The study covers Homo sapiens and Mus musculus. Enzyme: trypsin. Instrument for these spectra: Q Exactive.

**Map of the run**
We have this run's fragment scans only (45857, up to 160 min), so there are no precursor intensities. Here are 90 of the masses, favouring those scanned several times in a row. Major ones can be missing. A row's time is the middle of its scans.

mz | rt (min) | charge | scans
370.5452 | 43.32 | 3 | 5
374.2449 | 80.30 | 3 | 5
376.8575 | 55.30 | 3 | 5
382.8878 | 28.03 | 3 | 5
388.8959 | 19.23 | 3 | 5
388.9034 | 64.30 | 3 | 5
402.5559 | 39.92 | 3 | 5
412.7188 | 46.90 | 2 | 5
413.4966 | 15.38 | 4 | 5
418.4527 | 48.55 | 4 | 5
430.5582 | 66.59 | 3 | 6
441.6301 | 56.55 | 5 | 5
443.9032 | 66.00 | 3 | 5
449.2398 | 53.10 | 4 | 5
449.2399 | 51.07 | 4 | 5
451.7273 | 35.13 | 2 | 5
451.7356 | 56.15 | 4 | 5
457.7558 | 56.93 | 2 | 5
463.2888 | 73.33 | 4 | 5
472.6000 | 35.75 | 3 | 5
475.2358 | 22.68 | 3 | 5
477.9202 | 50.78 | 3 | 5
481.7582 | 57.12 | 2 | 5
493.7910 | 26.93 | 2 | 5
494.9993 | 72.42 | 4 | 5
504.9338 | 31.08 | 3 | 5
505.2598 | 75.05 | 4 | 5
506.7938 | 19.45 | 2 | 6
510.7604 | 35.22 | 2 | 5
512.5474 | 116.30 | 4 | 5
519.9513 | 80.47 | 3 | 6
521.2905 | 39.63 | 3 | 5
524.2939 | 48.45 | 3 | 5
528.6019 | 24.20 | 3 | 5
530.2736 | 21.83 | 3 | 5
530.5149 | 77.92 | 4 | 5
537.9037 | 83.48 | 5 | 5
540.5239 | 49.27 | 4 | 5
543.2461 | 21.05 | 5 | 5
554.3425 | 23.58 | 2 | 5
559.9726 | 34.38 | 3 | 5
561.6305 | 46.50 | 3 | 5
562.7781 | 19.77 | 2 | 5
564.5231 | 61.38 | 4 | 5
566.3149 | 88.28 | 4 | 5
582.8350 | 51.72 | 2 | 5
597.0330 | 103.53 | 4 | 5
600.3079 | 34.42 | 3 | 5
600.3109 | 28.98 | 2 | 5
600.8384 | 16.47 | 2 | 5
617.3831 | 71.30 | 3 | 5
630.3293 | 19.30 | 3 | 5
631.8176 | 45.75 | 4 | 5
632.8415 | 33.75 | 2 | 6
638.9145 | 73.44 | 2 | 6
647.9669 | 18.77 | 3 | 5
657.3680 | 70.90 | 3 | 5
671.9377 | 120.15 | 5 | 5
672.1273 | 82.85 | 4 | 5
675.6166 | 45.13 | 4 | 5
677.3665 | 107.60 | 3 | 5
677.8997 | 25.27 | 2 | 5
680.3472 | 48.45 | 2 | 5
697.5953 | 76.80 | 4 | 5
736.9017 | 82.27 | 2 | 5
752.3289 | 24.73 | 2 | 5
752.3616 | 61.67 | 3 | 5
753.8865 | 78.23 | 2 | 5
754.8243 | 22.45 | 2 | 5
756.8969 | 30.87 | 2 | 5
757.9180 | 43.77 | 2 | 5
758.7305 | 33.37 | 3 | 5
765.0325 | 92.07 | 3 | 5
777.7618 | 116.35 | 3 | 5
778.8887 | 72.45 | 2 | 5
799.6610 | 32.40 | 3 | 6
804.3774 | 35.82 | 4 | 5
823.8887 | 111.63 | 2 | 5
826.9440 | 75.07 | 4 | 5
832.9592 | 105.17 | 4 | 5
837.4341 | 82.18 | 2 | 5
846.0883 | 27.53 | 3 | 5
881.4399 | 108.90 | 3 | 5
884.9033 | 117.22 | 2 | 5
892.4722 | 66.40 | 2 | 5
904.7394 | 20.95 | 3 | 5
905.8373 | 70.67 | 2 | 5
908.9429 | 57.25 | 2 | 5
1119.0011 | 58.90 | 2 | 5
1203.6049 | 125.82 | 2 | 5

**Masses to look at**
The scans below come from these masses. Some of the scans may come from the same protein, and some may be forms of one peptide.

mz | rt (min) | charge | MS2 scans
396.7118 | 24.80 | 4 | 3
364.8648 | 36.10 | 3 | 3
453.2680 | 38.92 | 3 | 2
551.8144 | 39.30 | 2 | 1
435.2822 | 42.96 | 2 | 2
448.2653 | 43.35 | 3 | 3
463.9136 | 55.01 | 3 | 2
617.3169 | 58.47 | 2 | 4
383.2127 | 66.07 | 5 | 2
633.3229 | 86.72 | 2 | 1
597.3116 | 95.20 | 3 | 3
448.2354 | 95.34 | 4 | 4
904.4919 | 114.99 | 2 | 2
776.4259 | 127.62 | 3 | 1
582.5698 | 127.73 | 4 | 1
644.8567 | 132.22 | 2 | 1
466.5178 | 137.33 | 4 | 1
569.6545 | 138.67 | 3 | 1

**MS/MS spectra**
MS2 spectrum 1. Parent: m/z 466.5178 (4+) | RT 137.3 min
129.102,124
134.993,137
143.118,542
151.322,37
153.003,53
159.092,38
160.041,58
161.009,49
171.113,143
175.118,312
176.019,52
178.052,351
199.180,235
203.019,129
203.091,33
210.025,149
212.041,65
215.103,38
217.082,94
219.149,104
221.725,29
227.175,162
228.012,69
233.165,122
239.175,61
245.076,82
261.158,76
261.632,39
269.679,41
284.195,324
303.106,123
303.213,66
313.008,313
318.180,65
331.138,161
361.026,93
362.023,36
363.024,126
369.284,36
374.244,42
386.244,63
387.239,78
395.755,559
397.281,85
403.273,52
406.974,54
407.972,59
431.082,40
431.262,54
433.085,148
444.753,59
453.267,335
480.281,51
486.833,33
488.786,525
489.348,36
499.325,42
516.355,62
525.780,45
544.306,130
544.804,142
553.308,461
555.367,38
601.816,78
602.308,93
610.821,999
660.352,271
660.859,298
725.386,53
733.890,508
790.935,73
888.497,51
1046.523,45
Assignments: 175.118 -> y1 +R | 303.213 -> y2 +K | 395.755 -> y6^2 | 453.267 -> y7^2 +D | 488.786 -> y8^2 +A | 553.308 -> y9^2 +E | 610.821 -> y10^2 +D | 660.352 -> y11^2 +V | 733.890 -> y12^2 +F | 171.113 -> b2 +GL | 284.195 -> b3 +L | 397.281 -> b4 +L | 555.367 -> y4-NH3 | 387.239 -> y6-NH3^2 | 888.497 -> y7-NH3 | 444.753 -> y7-NH3^2 | 544.306 -> y9-H2O^2 | 601.816 -> y10-H2O^2 | 602.308 -> y10-NH3^2 | 143.118 -> a2 | 369.284 -> a4 | 199.180 -> int(LL-CO) | 215.103 -> int(VD) | 217.082 -> int(DE-CO) | 227.175 -> int(LL) | 233.165 -> int(LF-CO) | 245.076 -> int(DE) | 261.158 -> int(LF) | 374.244 -> int(LLF) | 544.804 -> y9-H2O^2 13C | 660.859 -> y11^2 13C
Best candidate: GLLLFVDEADAFLRKR (prob. 0.99)

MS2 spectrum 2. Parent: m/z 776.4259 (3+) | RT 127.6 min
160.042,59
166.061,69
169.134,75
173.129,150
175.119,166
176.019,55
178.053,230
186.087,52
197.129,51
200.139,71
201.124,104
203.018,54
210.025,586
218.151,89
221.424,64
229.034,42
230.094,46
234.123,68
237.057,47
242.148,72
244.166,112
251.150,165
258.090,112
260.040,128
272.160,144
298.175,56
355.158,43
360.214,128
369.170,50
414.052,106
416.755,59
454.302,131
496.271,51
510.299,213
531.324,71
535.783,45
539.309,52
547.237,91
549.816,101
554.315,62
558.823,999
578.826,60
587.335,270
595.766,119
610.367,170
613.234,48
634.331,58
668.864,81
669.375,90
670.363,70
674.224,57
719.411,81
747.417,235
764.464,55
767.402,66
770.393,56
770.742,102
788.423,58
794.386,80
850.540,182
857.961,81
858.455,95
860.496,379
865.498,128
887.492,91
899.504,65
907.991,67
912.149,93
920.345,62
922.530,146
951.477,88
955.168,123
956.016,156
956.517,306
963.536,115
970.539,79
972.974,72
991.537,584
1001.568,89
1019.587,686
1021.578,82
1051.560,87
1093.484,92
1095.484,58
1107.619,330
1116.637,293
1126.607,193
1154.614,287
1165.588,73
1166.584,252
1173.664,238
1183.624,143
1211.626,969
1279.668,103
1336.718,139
Assignments: 218.151 -> y2 +AK | 764.464 -> y7 | 865.498 -> y8 +T | 922.530 -> y9 +G | 1019.587 -> y10 +P | 510.299 -> y10^2 | 1116.637 -> y11 +P | 558.823 -> y11^2 | 1173.664 -> y12 +G | 587.335 -> y12^2 | 1336.718 -> y13 +Y | 668.864 -> y13^2 | 201.124 -> b2 +SL | 634.331 -> b5 +YRN | 747.417 -> b6 +I | 860.496 -> b7 +L | 991.537 -> b8 +M | 496.271 -> b8^2 | 1154.614 -> b9 +Y | 1211.626 -> b10 +G | 200.139 -> y2-H2O | 1001.568 -> y10-H2O | 549.816 -> y11-H2O^2 | 578.826 -> y12-NH3^2 | 173.129 -> a2 | 963.536 -> a8 | 1126.607 -> a9 | 1183.624 -> a10 | 770.742 -> precursor-NH3^3
Best candidate: SLYRNILMYGPPGTGKTLFAK (prob. 0.99)

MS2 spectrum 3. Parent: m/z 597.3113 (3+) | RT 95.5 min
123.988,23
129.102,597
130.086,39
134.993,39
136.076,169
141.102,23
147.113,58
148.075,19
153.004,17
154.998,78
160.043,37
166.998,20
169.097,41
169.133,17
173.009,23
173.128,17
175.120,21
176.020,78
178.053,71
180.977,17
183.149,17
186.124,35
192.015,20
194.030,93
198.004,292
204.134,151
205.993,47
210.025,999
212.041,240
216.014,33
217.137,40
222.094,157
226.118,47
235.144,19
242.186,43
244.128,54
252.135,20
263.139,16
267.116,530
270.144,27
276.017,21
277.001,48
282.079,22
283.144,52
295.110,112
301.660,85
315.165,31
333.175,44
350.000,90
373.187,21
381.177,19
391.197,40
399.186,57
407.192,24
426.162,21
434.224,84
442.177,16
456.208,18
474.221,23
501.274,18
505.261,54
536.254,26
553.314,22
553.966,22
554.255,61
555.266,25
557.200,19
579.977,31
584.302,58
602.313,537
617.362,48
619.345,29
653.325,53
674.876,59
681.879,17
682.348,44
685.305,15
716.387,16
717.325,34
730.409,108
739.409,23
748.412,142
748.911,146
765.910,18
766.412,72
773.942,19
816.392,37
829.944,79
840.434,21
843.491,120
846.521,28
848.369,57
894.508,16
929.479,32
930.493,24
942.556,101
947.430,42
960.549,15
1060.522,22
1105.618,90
Assignments: 147.113 -> y1 +K | 204.134 -> y2 +G | 333.175 -> y3 +E | 434.224 -> y4 +T | 505.261 -> y5 +A | 602.313 -> y6 +P | 301.660 -> y6^2 | 730.409 -> y7 +K | 843.491 -> y8 +L | 942.556 -> y9 +V | 1105.618 -> y10 +Y | 553.314 -> y10^2 | 617.362 -> y11^2 +K | 674.876 -> y12^2 +D | 748.412 -> y13^2 +F | 829.944 -> y14^2 +Y | 295.110 -> b2 +MY | 442.177 -> b3 +F | 557.200 -> b4 +D | 685.305 -> b5 +K | 848.369 -> b6 +Y | 947.430 -> b7 +V | 474.221 -> b7^2 | 1060.522 -> b8 +L | 129.102 -> y1-H2O | 130.086 -> y1-NH3 | 186.124 -> y2-H2O | 315.165 -> y3-H2O | 244.128 -> y5-H2O^2 | 584.302 -> y6-H2O | 739.409 -> y13-H2O^2 | 267.116 -> a2 | 252.135 -> int(PAT-H2O) | 270.144 -> int(PAT) | 391.197 -> int(FDK) | 399.186 -> int(PATE) | 407.192 -> int(DKY) | 426.162 -> int(YFD) | 456.208 -> int(PATEG) | 136.076 -> imm(Y) | 748.911 -> y13^2 13C
Best candidate: MYFDKYVLKPATEGK (prob. 0.99)

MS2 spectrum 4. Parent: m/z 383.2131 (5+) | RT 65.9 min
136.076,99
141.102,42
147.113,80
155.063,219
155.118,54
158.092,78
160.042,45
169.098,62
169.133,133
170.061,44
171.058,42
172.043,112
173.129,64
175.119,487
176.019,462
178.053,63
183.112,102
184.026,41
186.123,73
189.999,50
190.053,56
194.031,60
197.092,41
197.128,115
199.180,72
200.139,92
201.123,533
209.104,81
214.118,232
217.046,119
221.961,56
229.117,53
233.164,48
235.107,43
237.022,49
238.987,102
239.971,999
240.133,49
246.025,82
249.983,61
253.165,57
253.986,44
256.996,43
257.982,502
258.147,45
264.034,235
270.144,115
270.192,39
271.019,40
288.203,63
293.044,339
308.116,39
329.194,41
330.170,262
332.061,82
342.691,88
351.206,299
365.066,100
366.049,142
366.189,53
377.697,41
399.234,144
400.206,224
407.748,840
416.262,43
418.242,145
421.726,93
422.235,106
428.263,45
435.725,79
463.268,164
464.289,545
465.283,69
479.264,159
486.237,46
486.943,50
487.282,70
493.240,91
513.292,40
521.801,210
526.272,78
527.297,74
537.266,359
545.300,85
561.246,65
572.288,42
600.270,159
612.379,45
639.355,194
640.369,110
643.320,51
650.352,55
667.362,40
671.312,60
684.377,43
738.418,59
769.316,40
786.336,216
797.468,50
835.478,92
Assignments: 175.119 -> y1 +R | 288.203 -> y2 +I | 416.262 -> y3 +Q | 545.300 -> y4 +E | 351.206 -> y5^2 +R | 407.748 -> y6^2 +I | 464.289 -> y7^2 +I | 521.801 -> y8^2 +D | 200.139 -> b2 +AK | 400.206 -> b7^2 | 435.725 -> b8^2 +A | 493.240 -> b9^2 +D | 684.377 -> b12^2 +IIR | 158.092 -> y1-NH3 | 270.192 -> y2-H2O | 399.234 -> y3-NH3 | 527.297 -> y4-H2O | 342.691 -> y5-NH3^2 | 797.468 -> y6-NH3 | 513.292 -> y8-NH3^2 | 183.112 -> b2-NH3 | 253.165 -> b3-H2O
Best candidate: AKAERENADIIREQIR (prob. 0.99)

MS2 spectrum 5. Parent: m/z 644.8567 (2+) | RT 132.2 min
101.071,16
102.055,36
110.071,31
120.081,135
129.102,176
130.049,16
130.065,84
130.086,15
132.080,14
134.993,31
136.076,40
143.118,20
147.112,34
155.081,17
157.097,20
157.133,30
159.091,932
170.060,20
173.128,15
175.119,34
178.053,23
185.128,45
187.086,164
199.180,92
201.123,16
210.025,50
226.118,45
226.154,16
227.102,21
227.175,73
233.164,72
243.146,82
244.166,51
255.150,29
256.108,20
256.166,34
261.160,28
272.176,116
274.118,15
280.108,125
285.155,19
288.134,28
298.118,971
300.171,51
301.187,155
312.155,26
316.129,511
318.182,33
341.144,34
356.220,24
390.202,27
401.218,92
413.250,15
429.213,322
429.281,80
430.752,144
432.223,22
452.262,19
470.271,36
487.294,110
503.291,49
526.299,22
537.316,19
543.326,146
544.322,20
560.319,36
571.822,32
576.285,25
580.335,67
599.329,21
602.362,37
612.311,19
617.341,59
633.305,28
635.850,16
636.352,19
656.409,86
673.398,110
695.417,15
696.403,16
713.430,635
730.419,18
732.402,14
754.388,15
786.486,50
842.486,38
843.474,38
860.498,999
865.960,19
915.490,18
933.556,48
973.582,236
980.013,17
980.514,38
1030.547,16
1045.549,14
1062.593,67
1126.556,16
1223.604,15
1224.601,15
Assignments: 147.112 -> y1 +K | 244.166 -> y2 +P | 301.187 -> y3 +G | 429.281 -> y4 +K | 543.326 -> y5 +N | 656.409 -> y6 +I | 713.430 -> y7 +G | 860.498 -> y8 +F | 430.752 -> y8^2 | 973.582 -> y9 +L | 487.294 -> y9^2 | 580.335 -> y10^2 +W | 130.049 -> b1 +[+42.0106]-S | 316.129 -> b2 +W | 429.213 -> b3 +L | 576.285 -> b4 +F | 633.305 -> b5 +G | 1045.549 -> b9 | 129.102 -> y1-H2O | 130.086 -> y1-NH3 | 226.154 -> y2-H2O | 526.299 -> y5-NH3 | 696.403 -> y7-NH3 | 843.474 -> y8-NH3 | 571.822 -> y10-NH3^2 | 298.118 -> b2-H2O | 102.055 -> a1 | 288.134 -> a2 | 401.218 -> a3 | 635.850 -> precursor-H2O^2 | 155.081 -> int(GP) | 233.164 -> int(LF-CO) | 243.146 -> int(NK) | 261.160 -> int(LF) | 272.176 -> int(WL-CO) | 285.155 -> int(GIN) | 300.171 -> int(WL) | 318.182 -> int(LFG) | 413.250 -> int(GINK) | 432.223 -> int(FGIN) | 120.081 -> imm(F) | 159.091 -> imm(W) | 636.352 -> precursor-H2O^2 13C
Best candidate: [+42.0106]-SWLFGINKGPK (prob. 0.99)

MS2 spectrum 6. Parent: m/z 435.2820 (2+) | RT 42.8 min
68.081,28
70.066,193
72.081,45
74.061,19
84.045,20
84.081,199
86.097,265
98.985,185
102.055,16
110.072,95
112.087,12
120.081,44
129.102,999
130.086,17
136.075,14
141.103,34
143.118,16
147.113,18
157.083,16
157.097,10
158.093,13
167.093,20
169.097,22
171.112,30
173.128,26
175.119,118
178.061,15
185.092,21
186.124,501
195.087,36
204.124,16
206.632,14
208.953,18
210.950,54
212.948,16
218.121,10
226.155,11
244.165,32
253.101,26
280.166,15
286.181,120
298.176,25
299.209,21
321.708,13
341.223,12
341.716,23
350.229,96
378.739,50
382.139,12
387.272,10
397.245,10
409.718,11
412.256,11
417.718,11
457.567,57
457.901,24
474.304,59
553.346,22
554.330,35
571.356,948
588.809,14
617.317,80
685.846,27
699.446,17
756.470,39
Assignments: 175.119 -> y1 +R | 387.272 -> y3 +LV | 474.304 -> y4 +S | 571.356 -> y5 +P | 286.181 -> y5^2 | 699.446 -> y6 +K | 350.229 -> y6^2 | 756.470 -> y7 +G | 378.739 -> y7^2 | 171.112 -> b2 +LG | 299.209 -> b3 +K | 158.093 -> y1-NH3 | 553.346 -> y5-H2O | 554.330 -> y5-NH3 | 341.223 -> y6-H2O^2 | 341.716 -> y6-NH3^2 | 143.118 -> a2 | 157.097 -> int(PS-CO) | 185.092 -> int(PS) | 186.124 -> int(GK) | 226.155 -> int(KP) | 280.166 -> int(PSL-H2O) | 298.176 -> int(PSL) | 397.245 -> int(PSLV) | 70.066 -> imm(P) | 72.081 -> imm(V) | 84.081 -> imm(K-NH3) | 86.097 -> imm(L/I) | 112.087 -> imm(R-NH3)
Best candidate: LGKPSLVR (prob. 0.99)

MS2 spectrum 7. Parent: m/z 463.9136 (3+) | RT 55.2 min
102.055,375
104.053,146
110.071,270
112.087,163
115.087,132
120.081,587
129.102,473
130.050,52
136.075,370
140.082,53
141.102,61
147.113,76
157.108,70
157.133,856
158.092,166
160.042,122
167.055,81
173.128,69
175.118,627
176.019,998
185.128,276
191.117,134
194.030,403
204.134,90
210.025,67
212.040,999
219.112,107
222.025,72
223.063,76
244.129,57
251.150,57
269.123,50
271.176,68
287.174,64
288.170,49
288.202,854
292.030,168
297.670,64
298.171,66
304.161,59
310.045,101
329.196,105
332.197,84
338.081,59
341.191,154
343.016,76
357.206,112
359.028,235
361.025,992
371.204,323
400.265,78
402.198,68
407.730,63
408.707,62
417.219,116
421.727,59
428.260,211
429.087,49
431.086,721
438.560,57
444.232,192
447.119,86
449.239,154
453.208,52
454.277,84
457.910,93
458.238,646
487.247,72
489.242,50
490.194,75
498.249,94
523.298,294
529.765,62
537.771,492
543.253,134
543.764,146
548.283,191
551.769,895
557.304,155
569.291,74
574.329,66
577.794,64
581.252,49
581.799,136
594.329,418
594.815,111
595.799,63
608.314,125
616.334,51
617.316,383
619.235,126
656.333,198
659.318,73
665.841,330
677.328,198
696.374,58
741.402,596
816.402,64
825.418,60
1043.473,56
Assignments: 175.118 -> y1 +R | 288.202 -> y2 +L | 548.283 -> y4 +ME | 677.328 -> y5 +E | 417.219 -> y6^2 +R | 581.799 -> y9^2 +TVE | 617.316 -> y10^2 +A | 329.196 -> b3 +RAT | 428.260 -> b4 +V | 557.304 -> b5 +E | 357.206 -> b6^2 +R | 421.727 -> b7^2 +E | 487.247 -> b8^2 +M | 551.769 -> b9^2 +E | 608.314 -> b10^2 +L | 157.108 -> y1-H2O | 158.092 -> y1-NH3 | 271.176 -> y2-NH3 | 659.318 -> y5-H2O | 816.402 -> y6-NH3 | 408.707 -> y6-NH3^2 | 696.374 -> b6-NH3 | 825.418 -> b7-NH3 | 543.253 -> b9-NH3^2 | 400.265 -> a4 | 457.910 -> precursor-H2O^3 | 458.238 -> precursor-NH3^3 | 102.055 -> imm(E) | 104.053 -> imm(M) | 112.087 -> imm(R-NH3)
Best candidate: RATVEREMELR (prob. 0.99)

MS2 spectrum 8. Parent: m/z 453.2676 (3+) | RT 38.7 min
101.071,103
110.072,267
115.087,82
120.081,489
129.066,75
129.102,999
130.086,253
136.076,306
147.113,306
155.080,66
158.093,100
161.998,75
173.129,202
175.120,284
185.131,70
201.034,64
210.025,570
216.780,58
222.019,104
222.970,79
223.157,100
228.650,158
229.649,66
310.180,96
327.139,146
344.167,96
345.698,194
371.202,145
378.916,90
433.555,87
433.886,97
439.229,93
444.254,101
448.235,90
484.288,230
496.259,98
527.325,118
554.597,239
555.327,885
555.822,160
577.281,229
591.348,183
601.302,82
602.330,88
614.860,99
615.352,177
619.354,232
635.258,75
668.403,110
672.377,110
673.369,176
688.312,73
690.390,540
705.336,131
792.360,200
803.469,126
Assignments: 147.113 -> y1 +K | 619.354 -> y5 | 310.180 -> y5^2 | 690.390 -> y6 +A | 345.698 -> y6^2 | 803.469 -> y7 +I | 371.202 -> b3 +VRD | 484.288 -> b4 +I | 555.327 -> b5 +A | 668.403 -> b6 +I | 555.822 -> b10^2 | 129.102 -> y1-H2O | 130.086 -> y1-NH3 | 602.330 -> y5-NH3 | 672.377 -> y6-H2O | 673.369 -> y6-NH3 | 120.081 -> b2-NH3^2
Best candidate: VRDIAIATRNTK (prob. 0.99)

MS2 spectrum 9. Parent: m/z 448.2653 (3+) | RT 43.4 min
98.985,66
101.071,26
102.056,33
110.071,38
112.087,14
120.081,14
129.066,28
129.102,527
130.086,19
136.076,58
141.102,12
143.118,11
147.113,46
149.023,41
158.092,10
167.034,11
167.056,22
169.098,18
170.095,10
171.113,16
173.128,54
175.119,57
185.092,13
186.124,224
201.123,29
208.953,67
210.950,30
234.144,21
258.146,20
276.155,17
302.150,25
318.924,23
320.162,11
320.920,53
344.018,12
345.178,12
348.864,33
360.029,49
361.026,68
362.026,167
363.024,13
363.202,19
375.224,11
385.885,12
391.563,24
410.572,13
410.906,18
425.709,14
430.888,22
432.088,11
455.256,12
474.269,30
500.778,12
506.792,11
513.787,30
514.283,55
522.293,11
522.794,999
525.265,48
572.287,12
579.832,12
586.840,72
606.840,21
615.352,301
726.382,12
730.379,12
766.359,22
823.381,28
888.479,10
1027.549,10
Against scan 6, the neutral mass is about 473.22 Da heavier. Shared peaks include scan 6's b2 and y1. Moved by the same mass, divided by the ion's charge: that scan's y5^2 to 522.794 (y9^2 here), y6^2 to 586.840 (y10^2 here), y7^2 to 615.352 (y11^2 here).
Assignments: 175.119 -> y1 +R | 363.202 -> y3 +TS | 474.269 -> y8^2 | 522.794 -> y9^2 +P | 348.864 -> y9^3 | 586.840 -> y10^2 +K | 391.563 -> y10^3 | 615.352 -> y11^2 +G | 410.572 -> y11^3 | 171.113 -> b2 +LG | 158.092 -> y1-NH3 | 730.379 -> y6-NH3 | 1027.549 -> y9-NH3 | 513.787 -> y9-H2O^2 | 514.283 -> y9-NH3^2 | 606.840 -> y11-NH3^2 | 141.102 -> b3-H2O^2 | 143.118 -> a2 | 173.128 -> int(SL-CO) | 185.092 -> int(PS) | 186.124 -> int(GK) | 201.123 -> int(SL) | 102.056 -> imm(E) | 112.087 -> imm(R-NH3) | 410.906 -> y11^3 13C
Best candidate: LGKPSLVRETSR (prob. 0.99)

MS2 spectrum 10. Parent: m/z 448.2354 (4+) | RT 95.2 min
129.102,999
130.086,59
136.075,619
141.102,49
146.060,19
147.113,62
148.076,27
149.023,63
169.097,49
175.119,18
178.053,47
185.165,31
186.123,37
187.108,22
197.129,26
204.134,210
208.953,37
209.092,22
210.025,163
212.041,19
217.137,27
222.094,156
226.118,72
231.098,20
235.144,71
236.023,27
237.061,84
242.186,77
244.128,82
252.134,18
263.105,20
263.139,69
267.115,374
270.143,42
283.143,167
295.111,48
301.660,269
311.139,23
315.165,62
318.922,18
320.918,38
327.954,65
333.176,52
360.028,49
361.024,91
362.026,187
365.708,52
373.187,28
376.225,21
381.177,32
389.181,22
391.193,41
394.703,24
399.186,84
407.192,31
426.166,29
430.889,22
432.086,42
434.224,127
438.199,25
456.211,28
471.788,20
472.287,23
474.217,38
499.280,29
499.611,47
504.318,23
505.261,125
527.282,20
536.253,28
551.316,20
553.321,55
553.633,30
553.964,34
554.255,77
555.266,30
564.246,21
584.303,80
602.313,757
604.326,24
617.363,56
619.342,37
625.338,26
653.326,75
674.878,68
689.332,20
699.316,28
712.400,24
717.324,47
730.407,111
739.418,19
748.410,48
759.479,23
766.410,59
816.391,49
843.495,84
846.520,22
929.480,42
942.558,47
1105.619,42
Same neutral mass as scan 3, at another charge and at about the same time. Recurring here: that scan's y6^2, y7, y8, y9, y10, y11^2, y12^2 and y13^2.
Assignments: 147.113 -> y1 +K | 204.134 -> y2 +G | 333.176 -> y3 +E | 434.224 -> y4 +T | 505.261 -> y5 +A | 602.313 -> y6 +P | 301.660 -> y6^2 | 730.407 -> y7 +K | 365.708 -> y7^2 | 843.495 -> y8 +L | 942.558 -> y9 +V | 471.788 -> y9^2 | 1105.619 -> y10 +Y | 617.363 -> y11^2 +K | 674.878 -> y12^2 +D | 748.410 -> y13^2 +F | 499.280 -> y13^3 | 553.633 -> y14^3 +Y | 295.111 -> b2 +MY | 474.217 -> b7^2 | 129.102 -> y1-H2O | 130.086 -> y1-NH3 | 186.123 -> y2-H2O | 187.108 -> y2-NH3 | 315.165 -> y3-H2O | 244.128 -> y5-H2O^2 | 584.303 -> y6-H2O | 712.400 -> y7-H2O | 267.115 -> a2 | 141.102 -> int(PA-CO) | 169.097 -> int(PA) | 231.098 -> int(TE) | 235.144 -> int(YV-CO) | 242.186 -> int(LK) | 252.134 -> int(PAT-H2O) | 263.105 -> int(FD) | 263.139 -> int(YV) | 270.143 -> int(PAT) | 283.143 -> int(YF-CO) | 311.139 -> int(YF) | 376.225 -> int(YVL) | 399.186 -> int(PATE) | 407.192 -> int(DKY) | 426.166 -> int(YFD) | 456.211 -> int(PATEG) | 504.318 -> int(KYVL) | 136.075 -> imm(Y) | 472.287 -> y9^2 13C | 499.611 -> y13^3 13C | 553.964 -> y14^3 13C
Best candidate: MYFDKYVLKPATEGK (prob. 0.99)

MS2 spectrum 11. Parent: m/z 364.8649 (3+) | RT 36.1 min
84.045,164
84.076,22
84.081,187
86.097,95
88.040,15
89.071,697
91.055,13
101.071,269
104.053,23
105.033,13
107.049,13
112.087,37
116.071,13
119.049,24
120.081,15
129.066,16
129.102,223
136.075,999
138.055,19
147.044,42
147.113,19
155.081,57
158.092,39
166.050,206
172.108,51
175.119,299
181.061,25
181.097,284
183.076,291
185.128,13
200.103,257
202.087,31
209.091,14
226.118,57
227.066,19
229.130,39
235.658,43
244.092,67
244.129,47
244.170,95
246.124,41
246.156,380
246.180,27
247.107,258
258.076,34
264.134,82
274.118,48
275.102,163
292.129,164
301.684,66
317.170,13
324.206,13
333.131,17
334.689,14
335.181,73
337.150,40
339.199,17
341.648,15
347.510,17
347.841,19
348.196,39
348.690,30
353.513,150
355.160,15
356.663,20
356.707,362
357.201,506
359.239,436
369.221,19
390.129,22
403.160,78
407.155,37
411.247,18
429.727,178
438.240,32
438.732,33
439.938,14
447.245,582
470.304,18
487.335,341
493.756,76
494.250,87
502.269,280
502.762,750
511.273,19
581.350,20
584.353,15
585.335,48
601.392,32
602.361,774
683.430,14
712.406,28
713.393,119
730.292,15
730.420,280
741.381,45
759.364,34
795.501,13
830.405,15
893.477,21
Assignments: 175.119 -> y1 +R | 246.156 -> y2 +A | 359.239 -> y3 +L | 487.335 -> y4 +K | 244.170 -> y4^2 | 602.361 -> y5 +D | 301.684 -> y5^2 | 730.420 -> y6 +Q | 893.477 -> y7 +Y | 447.245 -> y7^2 | 511.273 -> y8^2 +Q | 200.103 -> b2 +AQ | 158.092 -> y1-NH3 | 229.130 -> y2-NH3 | 470.304 -> y4-NH3 | 235.658 -> y4-NH3^2 | 584.353 -> y5-H2O | 585.335 -> y5-NH3 | 712.406 -> y6-H2O | 713.393 -> y6-NH3 | 356.707 -> y6-H2O^2 | 357.201 -> y6-NH3^2 | 438.240 -> y7-H2O^2 | 438.732 -> y7-NH3^2 | 502.269 -> y8-H2O^2 | 502.762 -> y8-NH3^2 | 183.076 -> b2-NH3 | 830.405 -> b7-NH3 | 172.108 -> a2 | 185.128 -> int(LA) | 244.092 -> int(QD) | 244.129 -> int(DK) | 264.134 -> int(QY-CO) | 292.129 -> int(QY) | 407.155 -> int(YQD) | 84.045 -> imm(Q-NH3) | 84.081 -> imm(K-NH3) | 86.097 -> imm(L/I) | 88.040 -> imm(D) | 101.071 -> imm(Q) | 112.087 -> imm(R-NH3) | 136.075 -> imm(Y)
Best candidate: AQYQDKLAR (prob. 0.99)

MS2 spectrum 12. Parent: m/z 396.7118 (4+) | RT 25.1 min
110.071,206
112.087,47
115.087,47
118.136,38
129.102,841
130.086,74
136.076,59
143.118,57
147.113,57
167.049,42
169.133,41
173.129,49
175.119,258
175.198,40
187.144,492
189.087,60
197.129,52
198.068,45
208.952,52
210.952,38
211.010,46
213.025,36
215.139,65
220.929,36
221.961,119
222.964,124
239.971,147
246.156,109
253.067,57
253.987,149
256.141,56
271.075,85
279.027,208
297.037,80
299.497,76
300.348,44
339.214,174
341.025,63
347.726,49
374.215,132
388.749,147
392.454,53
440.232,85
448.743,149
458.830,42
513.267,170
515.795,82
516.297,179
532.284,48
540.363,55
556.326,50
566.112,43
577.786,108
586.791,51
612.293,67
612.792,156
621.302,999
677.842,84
Assignments: 175.119 -> y1 +R | 246.156 -> y2 +A | 374.215 -> y3 +Q | 256.141 -> y4^2 +H | 448.743 -> y7^2 +TRQ | 299.497 -> y7^3 | 513.267 -> y8^2 +E | 577.786 -> y9^2 +E | 621.302 -> y10^2 +S | 677.842 -> y11^2 +L | 440.232 -> y7-NH3^2 | 612.293 -> y10-H2O^2 | 612.792 -> y10-NH3^2 | 392.454 -> precursor-NH3^4 | 110.071 -> imm(H) | 112.087 -> imm(R-NH3)
Best candidate: KTLSEETRQHQAR (prob. 0.99)

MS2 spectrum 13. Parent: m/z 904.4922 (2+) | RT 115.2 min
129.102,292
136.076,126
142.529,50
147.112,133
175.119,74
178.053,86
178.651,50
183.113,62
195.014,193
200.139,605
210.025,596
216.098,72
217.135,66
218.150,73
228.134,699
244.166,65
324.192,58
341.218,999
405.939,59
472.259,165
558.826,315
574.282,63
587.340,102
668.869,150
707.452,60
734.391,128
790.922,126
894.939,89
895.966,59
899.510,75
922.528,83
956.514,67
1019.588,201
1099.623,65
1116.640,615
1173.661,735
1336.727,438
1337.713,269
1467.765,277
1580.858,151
Against scan 2, this peptide measures about 519.29 Da lighter. The peaks in common include that scan's y9, y10, y11, y11^2, y12, y12^2, y13 and y13^2. Moved by the same mass: scan 2's b6 to 228.134 (b2 here), b7 to 341.218 (b3 here), b8 to 472.259 (b4 here).
Assignments: 147.112 -> y1 +K | 218.150 -> y2 +A | 707.452 -> y6 | 922.528 -> y9 +GTG | 1019.588 -> y10 +P | 1116.640 -> y11 +P | 558.826 -> y11^2 | 1173.661 -> y12 +G | 587.340 -> y12^2 | 1336.727 -> y13 +Y | 668.869 -> y13^2 | 1467.765 -> y14 +M | 734.391 -> y14^2 | 1580.858 -> y15 +L | 790.922 -> y15^2 | 228.134 -> b2 +NI | 341.218 -> b3 +L | 472.259 -> b4 +M | 129.102 -> y1-H2O | 1099.623 -> y11-NH3 | 324.192 -> b3-NH3 | 200.139 -> a2 | 895.966 -> precursor-NH3^2 | 216.098 -> int(GTG) | 136.076 -> imm(Y)
Best candidate: NILMYGPPGTGKTLFAK (prob. 0.99)

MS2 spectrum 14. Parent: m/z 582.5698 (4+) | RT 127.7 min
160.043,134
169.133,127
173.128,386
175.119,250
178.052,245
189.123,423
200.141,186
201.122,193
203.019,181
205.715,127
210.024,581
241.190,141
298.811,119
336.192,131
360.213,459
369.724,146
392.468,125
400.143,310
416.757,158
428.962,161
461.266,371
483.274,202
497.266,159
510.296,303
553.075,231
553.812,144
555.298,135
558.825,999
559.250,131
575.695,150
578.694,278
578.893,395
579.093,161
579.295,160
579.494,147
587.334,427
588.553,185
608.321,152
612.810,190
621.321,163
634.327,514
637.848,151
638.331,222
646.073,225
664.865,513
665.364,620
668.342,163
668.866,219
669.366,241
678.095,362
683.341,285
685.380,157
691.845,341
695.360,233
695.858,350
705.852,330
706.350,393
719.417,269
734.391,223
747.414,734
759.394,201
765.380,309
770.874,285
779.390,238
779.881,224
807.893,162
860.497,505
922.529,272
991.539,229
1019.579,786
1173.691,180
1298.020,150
Same neutral mass as scan 2, at another charge and at about the same time. Shared peaks include that scan's b7, b8, y9, y10, y10^2, y11^2, y12^2 and y13^2.
Assignments: 922.529 -> y9 | 1019.579 -> y10 +P | 510.296 -> y10^2 | 558.825 -> y11^2 +P | 587.334 -> y12^2 +G | 668.866 -> y13^2 +Y | 734.391 -> y14^2 +M | 201.122 -> b2 +SL | 634.327 -> b5 +YRN | 747.414 -> b6 +I | 860.497 -> b7 +L | 991.539 -> b8 +M | 200.141 -> y2-H2O | 173.128 -> a2 | 336.192 -> a3 | 719.417 -> a6 | 669.366 -> y13^2 13C
Best candidate: SLYRNILMYGPPGTGKTLFAK (prob. 0.90)

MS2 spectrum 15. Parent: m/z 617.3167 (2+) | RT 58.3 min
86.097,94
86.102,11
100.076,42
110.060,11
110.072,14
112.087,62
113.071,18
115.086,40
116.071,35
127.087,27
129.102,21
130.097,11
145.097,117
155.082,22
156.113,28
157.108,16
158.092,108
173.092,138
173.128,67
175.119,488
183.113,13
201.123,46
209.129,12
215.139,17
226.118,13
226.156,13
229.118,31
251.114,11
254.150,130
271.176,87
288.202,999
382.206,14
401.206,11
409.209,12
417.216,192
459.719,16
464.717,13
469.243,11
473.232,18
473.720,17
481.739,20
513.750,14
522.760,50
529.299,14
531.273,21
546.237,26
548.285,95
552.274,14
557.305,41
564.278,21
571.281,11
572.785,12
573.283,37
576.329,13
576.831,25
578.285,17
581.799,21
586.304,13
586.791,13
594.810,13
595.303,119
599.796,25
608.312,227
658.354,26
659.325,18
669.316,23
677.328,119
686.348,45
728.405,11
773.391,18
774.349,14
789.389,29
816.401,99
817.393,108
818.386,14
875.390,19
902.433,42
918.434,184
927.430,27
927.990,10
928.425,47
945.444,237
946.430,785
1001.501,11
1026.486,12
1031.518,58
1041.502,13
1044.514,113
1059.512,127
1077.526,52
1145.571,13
Against scan 7, this peptide measures about 156.10 Da lighter. Recurring here: scan 7's y1, y2, y4, y5, y6^2 and y9^2. Moved by the same mass, divided by the ion's charge: that scan's b3 to 173.092 (b2 here), b5 to 401.206 (b4 here), b9^2 to 473.720 (b8^2 here).
Assignments: 175.119 -> y1 +R | 288.202 -> y2 +L | 548.285 -> y4 +ME | 677.328 -> y5 +E | 417.216 -> y6^2 +R | 481.739 -> y7^2 +E | 531.273 -> y8^2 +V | 581.799 -> y9^2 +T | 173.092 -> b2 +AT | 401.206 -> b4 +VE | 557.305 -> b5 +R | 686.348 -> b6 +E | 817.393 -> b7 +M | 946.430 -> b8 +E | 473.720 -> b8^2 | 1059.512 -> b9 +L | 157.108 -> y1-H2O | 158.092 -> y1-NH3 | 271.176 -> y2-NH3 | 816.401 -> y6-NH3 | 945.444 -> y7-NH3 | 1044.514 -> y8-NH3 | 522.760 -> y8-NH3^2 | 1145.571 -> y9-NH3 | 573.283 -> y9-NH3^2 | 155.082 -> b2-H2O | 254.150 -> b3-H2O | 669.316 -> b6-NH3 | 928.425 -> b8-H2O | 464.717 -> b8-H2O^2 | 1041.502 -> b9-H2O | 145.097 -> a2 | 658.354 -> a6 | 789.389 -> a7 | 918.434 -> a8 | 1031.518 -> a9 | 608.312 -> precursor-H2O^2 | 173.128 -> int(TV-CO) | 183.113 -> int(TV-H2O) | 201.123 -> int(TV) | 229.118 -> int(VE) | 546.237 -> int(EREM) | 86.097 -> imm(L/I) | 112.087 -> imm(R-NH3)
Best candidate: ATVEREMELR (prob. 0.99)

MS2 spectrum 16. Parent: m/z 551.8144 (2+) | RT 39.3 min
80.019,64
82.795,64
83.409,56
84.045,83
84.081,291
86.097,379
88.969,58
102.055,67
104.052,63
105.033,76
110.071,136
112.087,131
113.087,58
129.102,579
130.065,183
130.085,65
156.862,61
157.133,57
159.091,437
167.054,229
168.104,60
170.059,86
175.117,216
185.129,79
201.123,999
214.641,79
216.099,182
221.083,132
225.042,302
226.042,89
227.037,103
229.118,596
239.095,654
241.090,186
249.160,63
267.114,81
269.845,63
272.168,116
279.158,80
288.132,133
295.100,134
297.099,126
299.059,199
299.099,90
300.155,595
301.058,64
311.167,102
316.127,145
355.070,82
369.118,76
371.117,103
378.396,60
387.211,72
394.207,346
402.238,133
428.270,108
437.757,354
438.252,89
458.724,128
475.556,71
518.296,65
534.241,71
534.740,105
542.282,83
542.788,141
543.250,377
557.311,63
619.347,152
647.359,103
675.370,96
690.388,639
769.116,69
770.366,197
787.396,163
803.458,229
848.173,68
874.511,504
Relative to scan 8, the neutral mass is about 255.17 Da lighter. The peaks in common include scan 8's y5, y6 and y7. Moved by the same mass: that scan's b4 to 229.118 (b2 here), b5 to 300.155 (b3 here).
Assignments: 518.296 -> y4 | 619.347 -> y5 +T | 690.388 -> y6 +A | 803.458 -> y7 +I | 402.238 -> y7^2 | 874.511 -> y8 +A | 437.757 -> y8^2 | 229.118 -> b2 +DI | 300.155 -> b3 +A | 129.102 -> y1-H2O | 130.085 -> y1-NH3 | 201.123 -> a2 | 84.081 -> imm(K-NH3) | 86.097 -> imm(L/I) | 112.087 -> imm(R-NH3)
Best candidate: DIAIATRNTK (prob. 0.99)

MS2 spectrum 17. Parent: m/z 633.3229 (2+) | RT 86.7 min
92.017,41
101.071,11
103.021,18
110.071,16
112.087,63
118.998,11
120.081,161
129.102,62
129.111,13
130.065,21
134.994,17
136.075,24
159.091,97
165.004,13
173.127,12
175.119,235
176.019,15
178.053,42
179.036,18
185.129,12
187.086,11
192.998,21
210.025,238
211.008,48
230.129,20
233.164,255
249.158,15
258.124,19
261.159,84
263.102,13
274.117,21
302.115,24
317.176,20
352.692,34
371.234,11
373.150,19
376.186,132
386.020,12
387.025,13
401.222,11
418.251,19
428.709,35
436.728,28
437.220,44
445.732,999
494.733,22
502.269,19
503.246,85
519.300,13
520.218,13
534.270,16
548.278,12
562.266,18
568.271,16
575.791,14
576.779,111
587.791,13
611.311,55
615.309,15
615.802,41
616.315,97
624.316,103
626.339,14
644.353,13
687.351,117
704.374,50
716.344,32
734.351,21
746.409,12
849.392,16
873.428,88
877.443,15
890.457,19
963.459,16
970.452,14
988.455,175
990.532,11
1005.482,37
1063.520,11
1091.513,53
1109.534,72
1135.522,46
Assignments: 175.119 -> y1 +R | 418.251 -> y3 +SR | 519.300 -> y4 +T | 317.176 -> y5^2 +N | 704.374 -> y6 +A | 352.692 -> y6^2 | 890.457 -> y7 +W | 445.732 -> y7^2 | 1005.482 -> y8 +D | 503.246 -> y8^2 | 576.779 -> y9^2 +F | 261.159 -> b2 +LF | 376.186 -> b3 +D | 562.266 -> b4 +W | 401.222 -> y3-NH3 | 502.269 -> y4-NH3 | 616.315 -> y5-NH3 | 687.351 -> y6-NH3 | 873.428 -> y7-NH3 | 436.728 -> y7-H2O^2 | 437.220 -> y7-NH3^2 | 988.455 -> y8-NH3 | 494.733 -> y8-NH3^2 | 1135.522 -> y9-NH3 | 568.271 -> y9-NH3^2 | 233.164 -> a2 | 534.270 -> a4 | 624.316 -> precursor-H2O^2 | 230.129 -> int(WA-CO) | 258.124 -> int(WA) | 263.102 -> int(FD) | 274.117 -> int(DW-CO) | 302.115 -> int(DW) | 373.150 -> int(DWA) | 520.218 -> int(FDWA) | 112.087 -> imm(R-NH3) | 120.081 -> imm(F) | 159.091 -> imm(W)
Best candidate: LFDWANTSRR (prob. 0.99)

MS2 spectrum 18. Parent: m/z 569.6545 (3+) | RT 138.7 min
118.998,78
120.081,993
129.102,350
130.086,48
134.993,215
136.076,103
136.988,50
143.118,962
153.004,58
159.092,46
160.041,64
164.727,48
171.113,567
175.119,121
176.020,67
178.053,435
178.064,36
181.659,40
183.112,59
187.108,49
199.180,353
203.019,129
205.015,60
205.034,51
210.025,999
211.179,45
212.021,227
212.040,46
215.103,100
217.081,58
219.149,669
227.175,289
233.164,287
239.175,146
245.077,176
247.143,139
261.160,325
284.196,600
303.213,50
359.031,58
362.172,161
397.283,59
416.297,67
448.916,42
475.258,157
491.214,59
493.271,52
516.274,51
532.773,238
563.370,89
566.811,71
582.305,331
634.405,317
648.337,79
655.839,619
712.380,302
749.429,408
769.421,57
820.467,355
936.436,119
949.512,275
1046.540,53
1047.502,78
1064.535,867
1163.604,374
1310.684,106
Relative to scan 1, the neutral mass is about 156.10 Da lighter. The peaks in common include scan 1's b2, b3 and b4. Moved by the same mass, divided by the ion's charge: that scan's y9^2 to 475.258 (y8^2 here), y10^2 to 532.773 (y9^2 here), y11^2 to 582.305 (y10^2 here), y12^2 to 655.839 (y11^2 here).
Assignments: 303.213 -> y2 +RK | 416.297 -> y3 +L | 563.370 -> y4 +F | 634.405 -> y5 +A | 749.429 -> y6 +D | 820.467 -> y7 +A | 949.512 -> y8 +E | 475.258 -> y8^2 | 1064.535 -> y9 +D | 532.773 -> y9^2 | 1163.604 -> y10 +V | 582.305 -> y10^2 | 1310.684 -> y11 +F | 655.839 -> y11^2 | 712.380 -> y12^2 +L | 171.113 -> b2 +GL | 284.196 -> b3 +L | 397.283 -> b4 +L | 129.102 -> y1-H2O | 130.086 -> y1-NH3 | 1047.502 -> y9-NH3 | 143.118 -> a2 | 187.108 -> int(VD-CO) | 199.180 -> int(LL-CO) | 215.103 -> int(VD) | 217.081 -> int(DE-CO) | 219.149 -> int(FV-CO) | 227.175 -> int(LL) | 233.164 -> int(LF-CO) | 245.077 -> int(DE) | 247.143 -> int(FV) | 261.160 -> int(LF) | 362.172 -> int(FVD) | 491.214 -> int(FVDE) | 120.081 -> imm(F)
Best candidate: GLLLFVDEADAFLRK (prob. 0.99)

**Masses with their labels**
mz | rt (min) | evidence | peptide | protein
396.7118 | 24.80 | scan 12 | KTLSEETRQHQAR | ATAD3A (or a close relative)
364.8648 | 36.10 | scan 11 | AQYQDKLAR | ATAD3A (or a close relative)
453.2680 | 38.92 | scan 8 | VRDIAIATRNTK | ATAD3A (or a close relative)
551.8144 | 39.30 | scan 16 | DIAIATRNTK | ATAD3A (or a close relative)
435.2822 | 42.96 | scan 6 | LGKPSLVR | ATAD3A (or a close relative)
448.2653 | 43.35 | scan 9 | LGKPSLVRETSR | ATAD3A (or a close relative)
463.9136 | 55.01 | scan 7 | RATVEREMELR | ATAD3A (or a close relative)
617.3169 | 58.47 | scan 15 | ATVEREMELR | ATAD3A (or a close relative)
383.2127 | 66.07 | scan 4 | AKAERENADIIREQIR | ATAD3A (or a close relative)
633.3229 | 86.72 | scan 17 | LFDWANTSRR | ATAD3A (or a close relative)
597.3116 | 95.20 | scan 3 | MYFDKYVLKPATEGK | ATAD3A
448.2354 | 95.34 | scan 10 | MYFDKYVLKPATEGK | ATAD3A
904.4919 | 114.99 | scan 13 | NILMYGPPGTGKTLFAK | ATAD3A
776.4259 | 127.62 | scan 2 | SLYRNILMYGPPGTGKTLFAK | ATAD3A
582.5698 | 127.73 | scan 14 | SLYRNILMYGPPGTGKTLFAK | ATAD3A
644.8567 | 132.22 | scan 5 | [+42.0106]-SWLFGINKGPK | ATAD3A
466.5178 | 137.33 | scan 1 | GLLLFVDEADAFLRKR | ATAD3A (or a close relative)
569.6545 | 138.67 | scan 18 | GLLLFVDEADAFLRK | ATAD3A (or a close relative)

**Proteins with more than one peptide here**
- Scans 1, 2, 3, 4, 5, 6, 7, 8, 9, 10, 11, 12, 13, 14, 15, 16, 17 and 18: 16 peptides of ATPase family AAA domain-containing protein 3A (ATAD3A, Q9NVI7). These scans cover residues 2-12, 117-138, 171-181, 197-212, 279-290, 328-339, 343-363, 395-420 and 487-501 of its 586 residues. 12 of the peptides could also come from a close relative.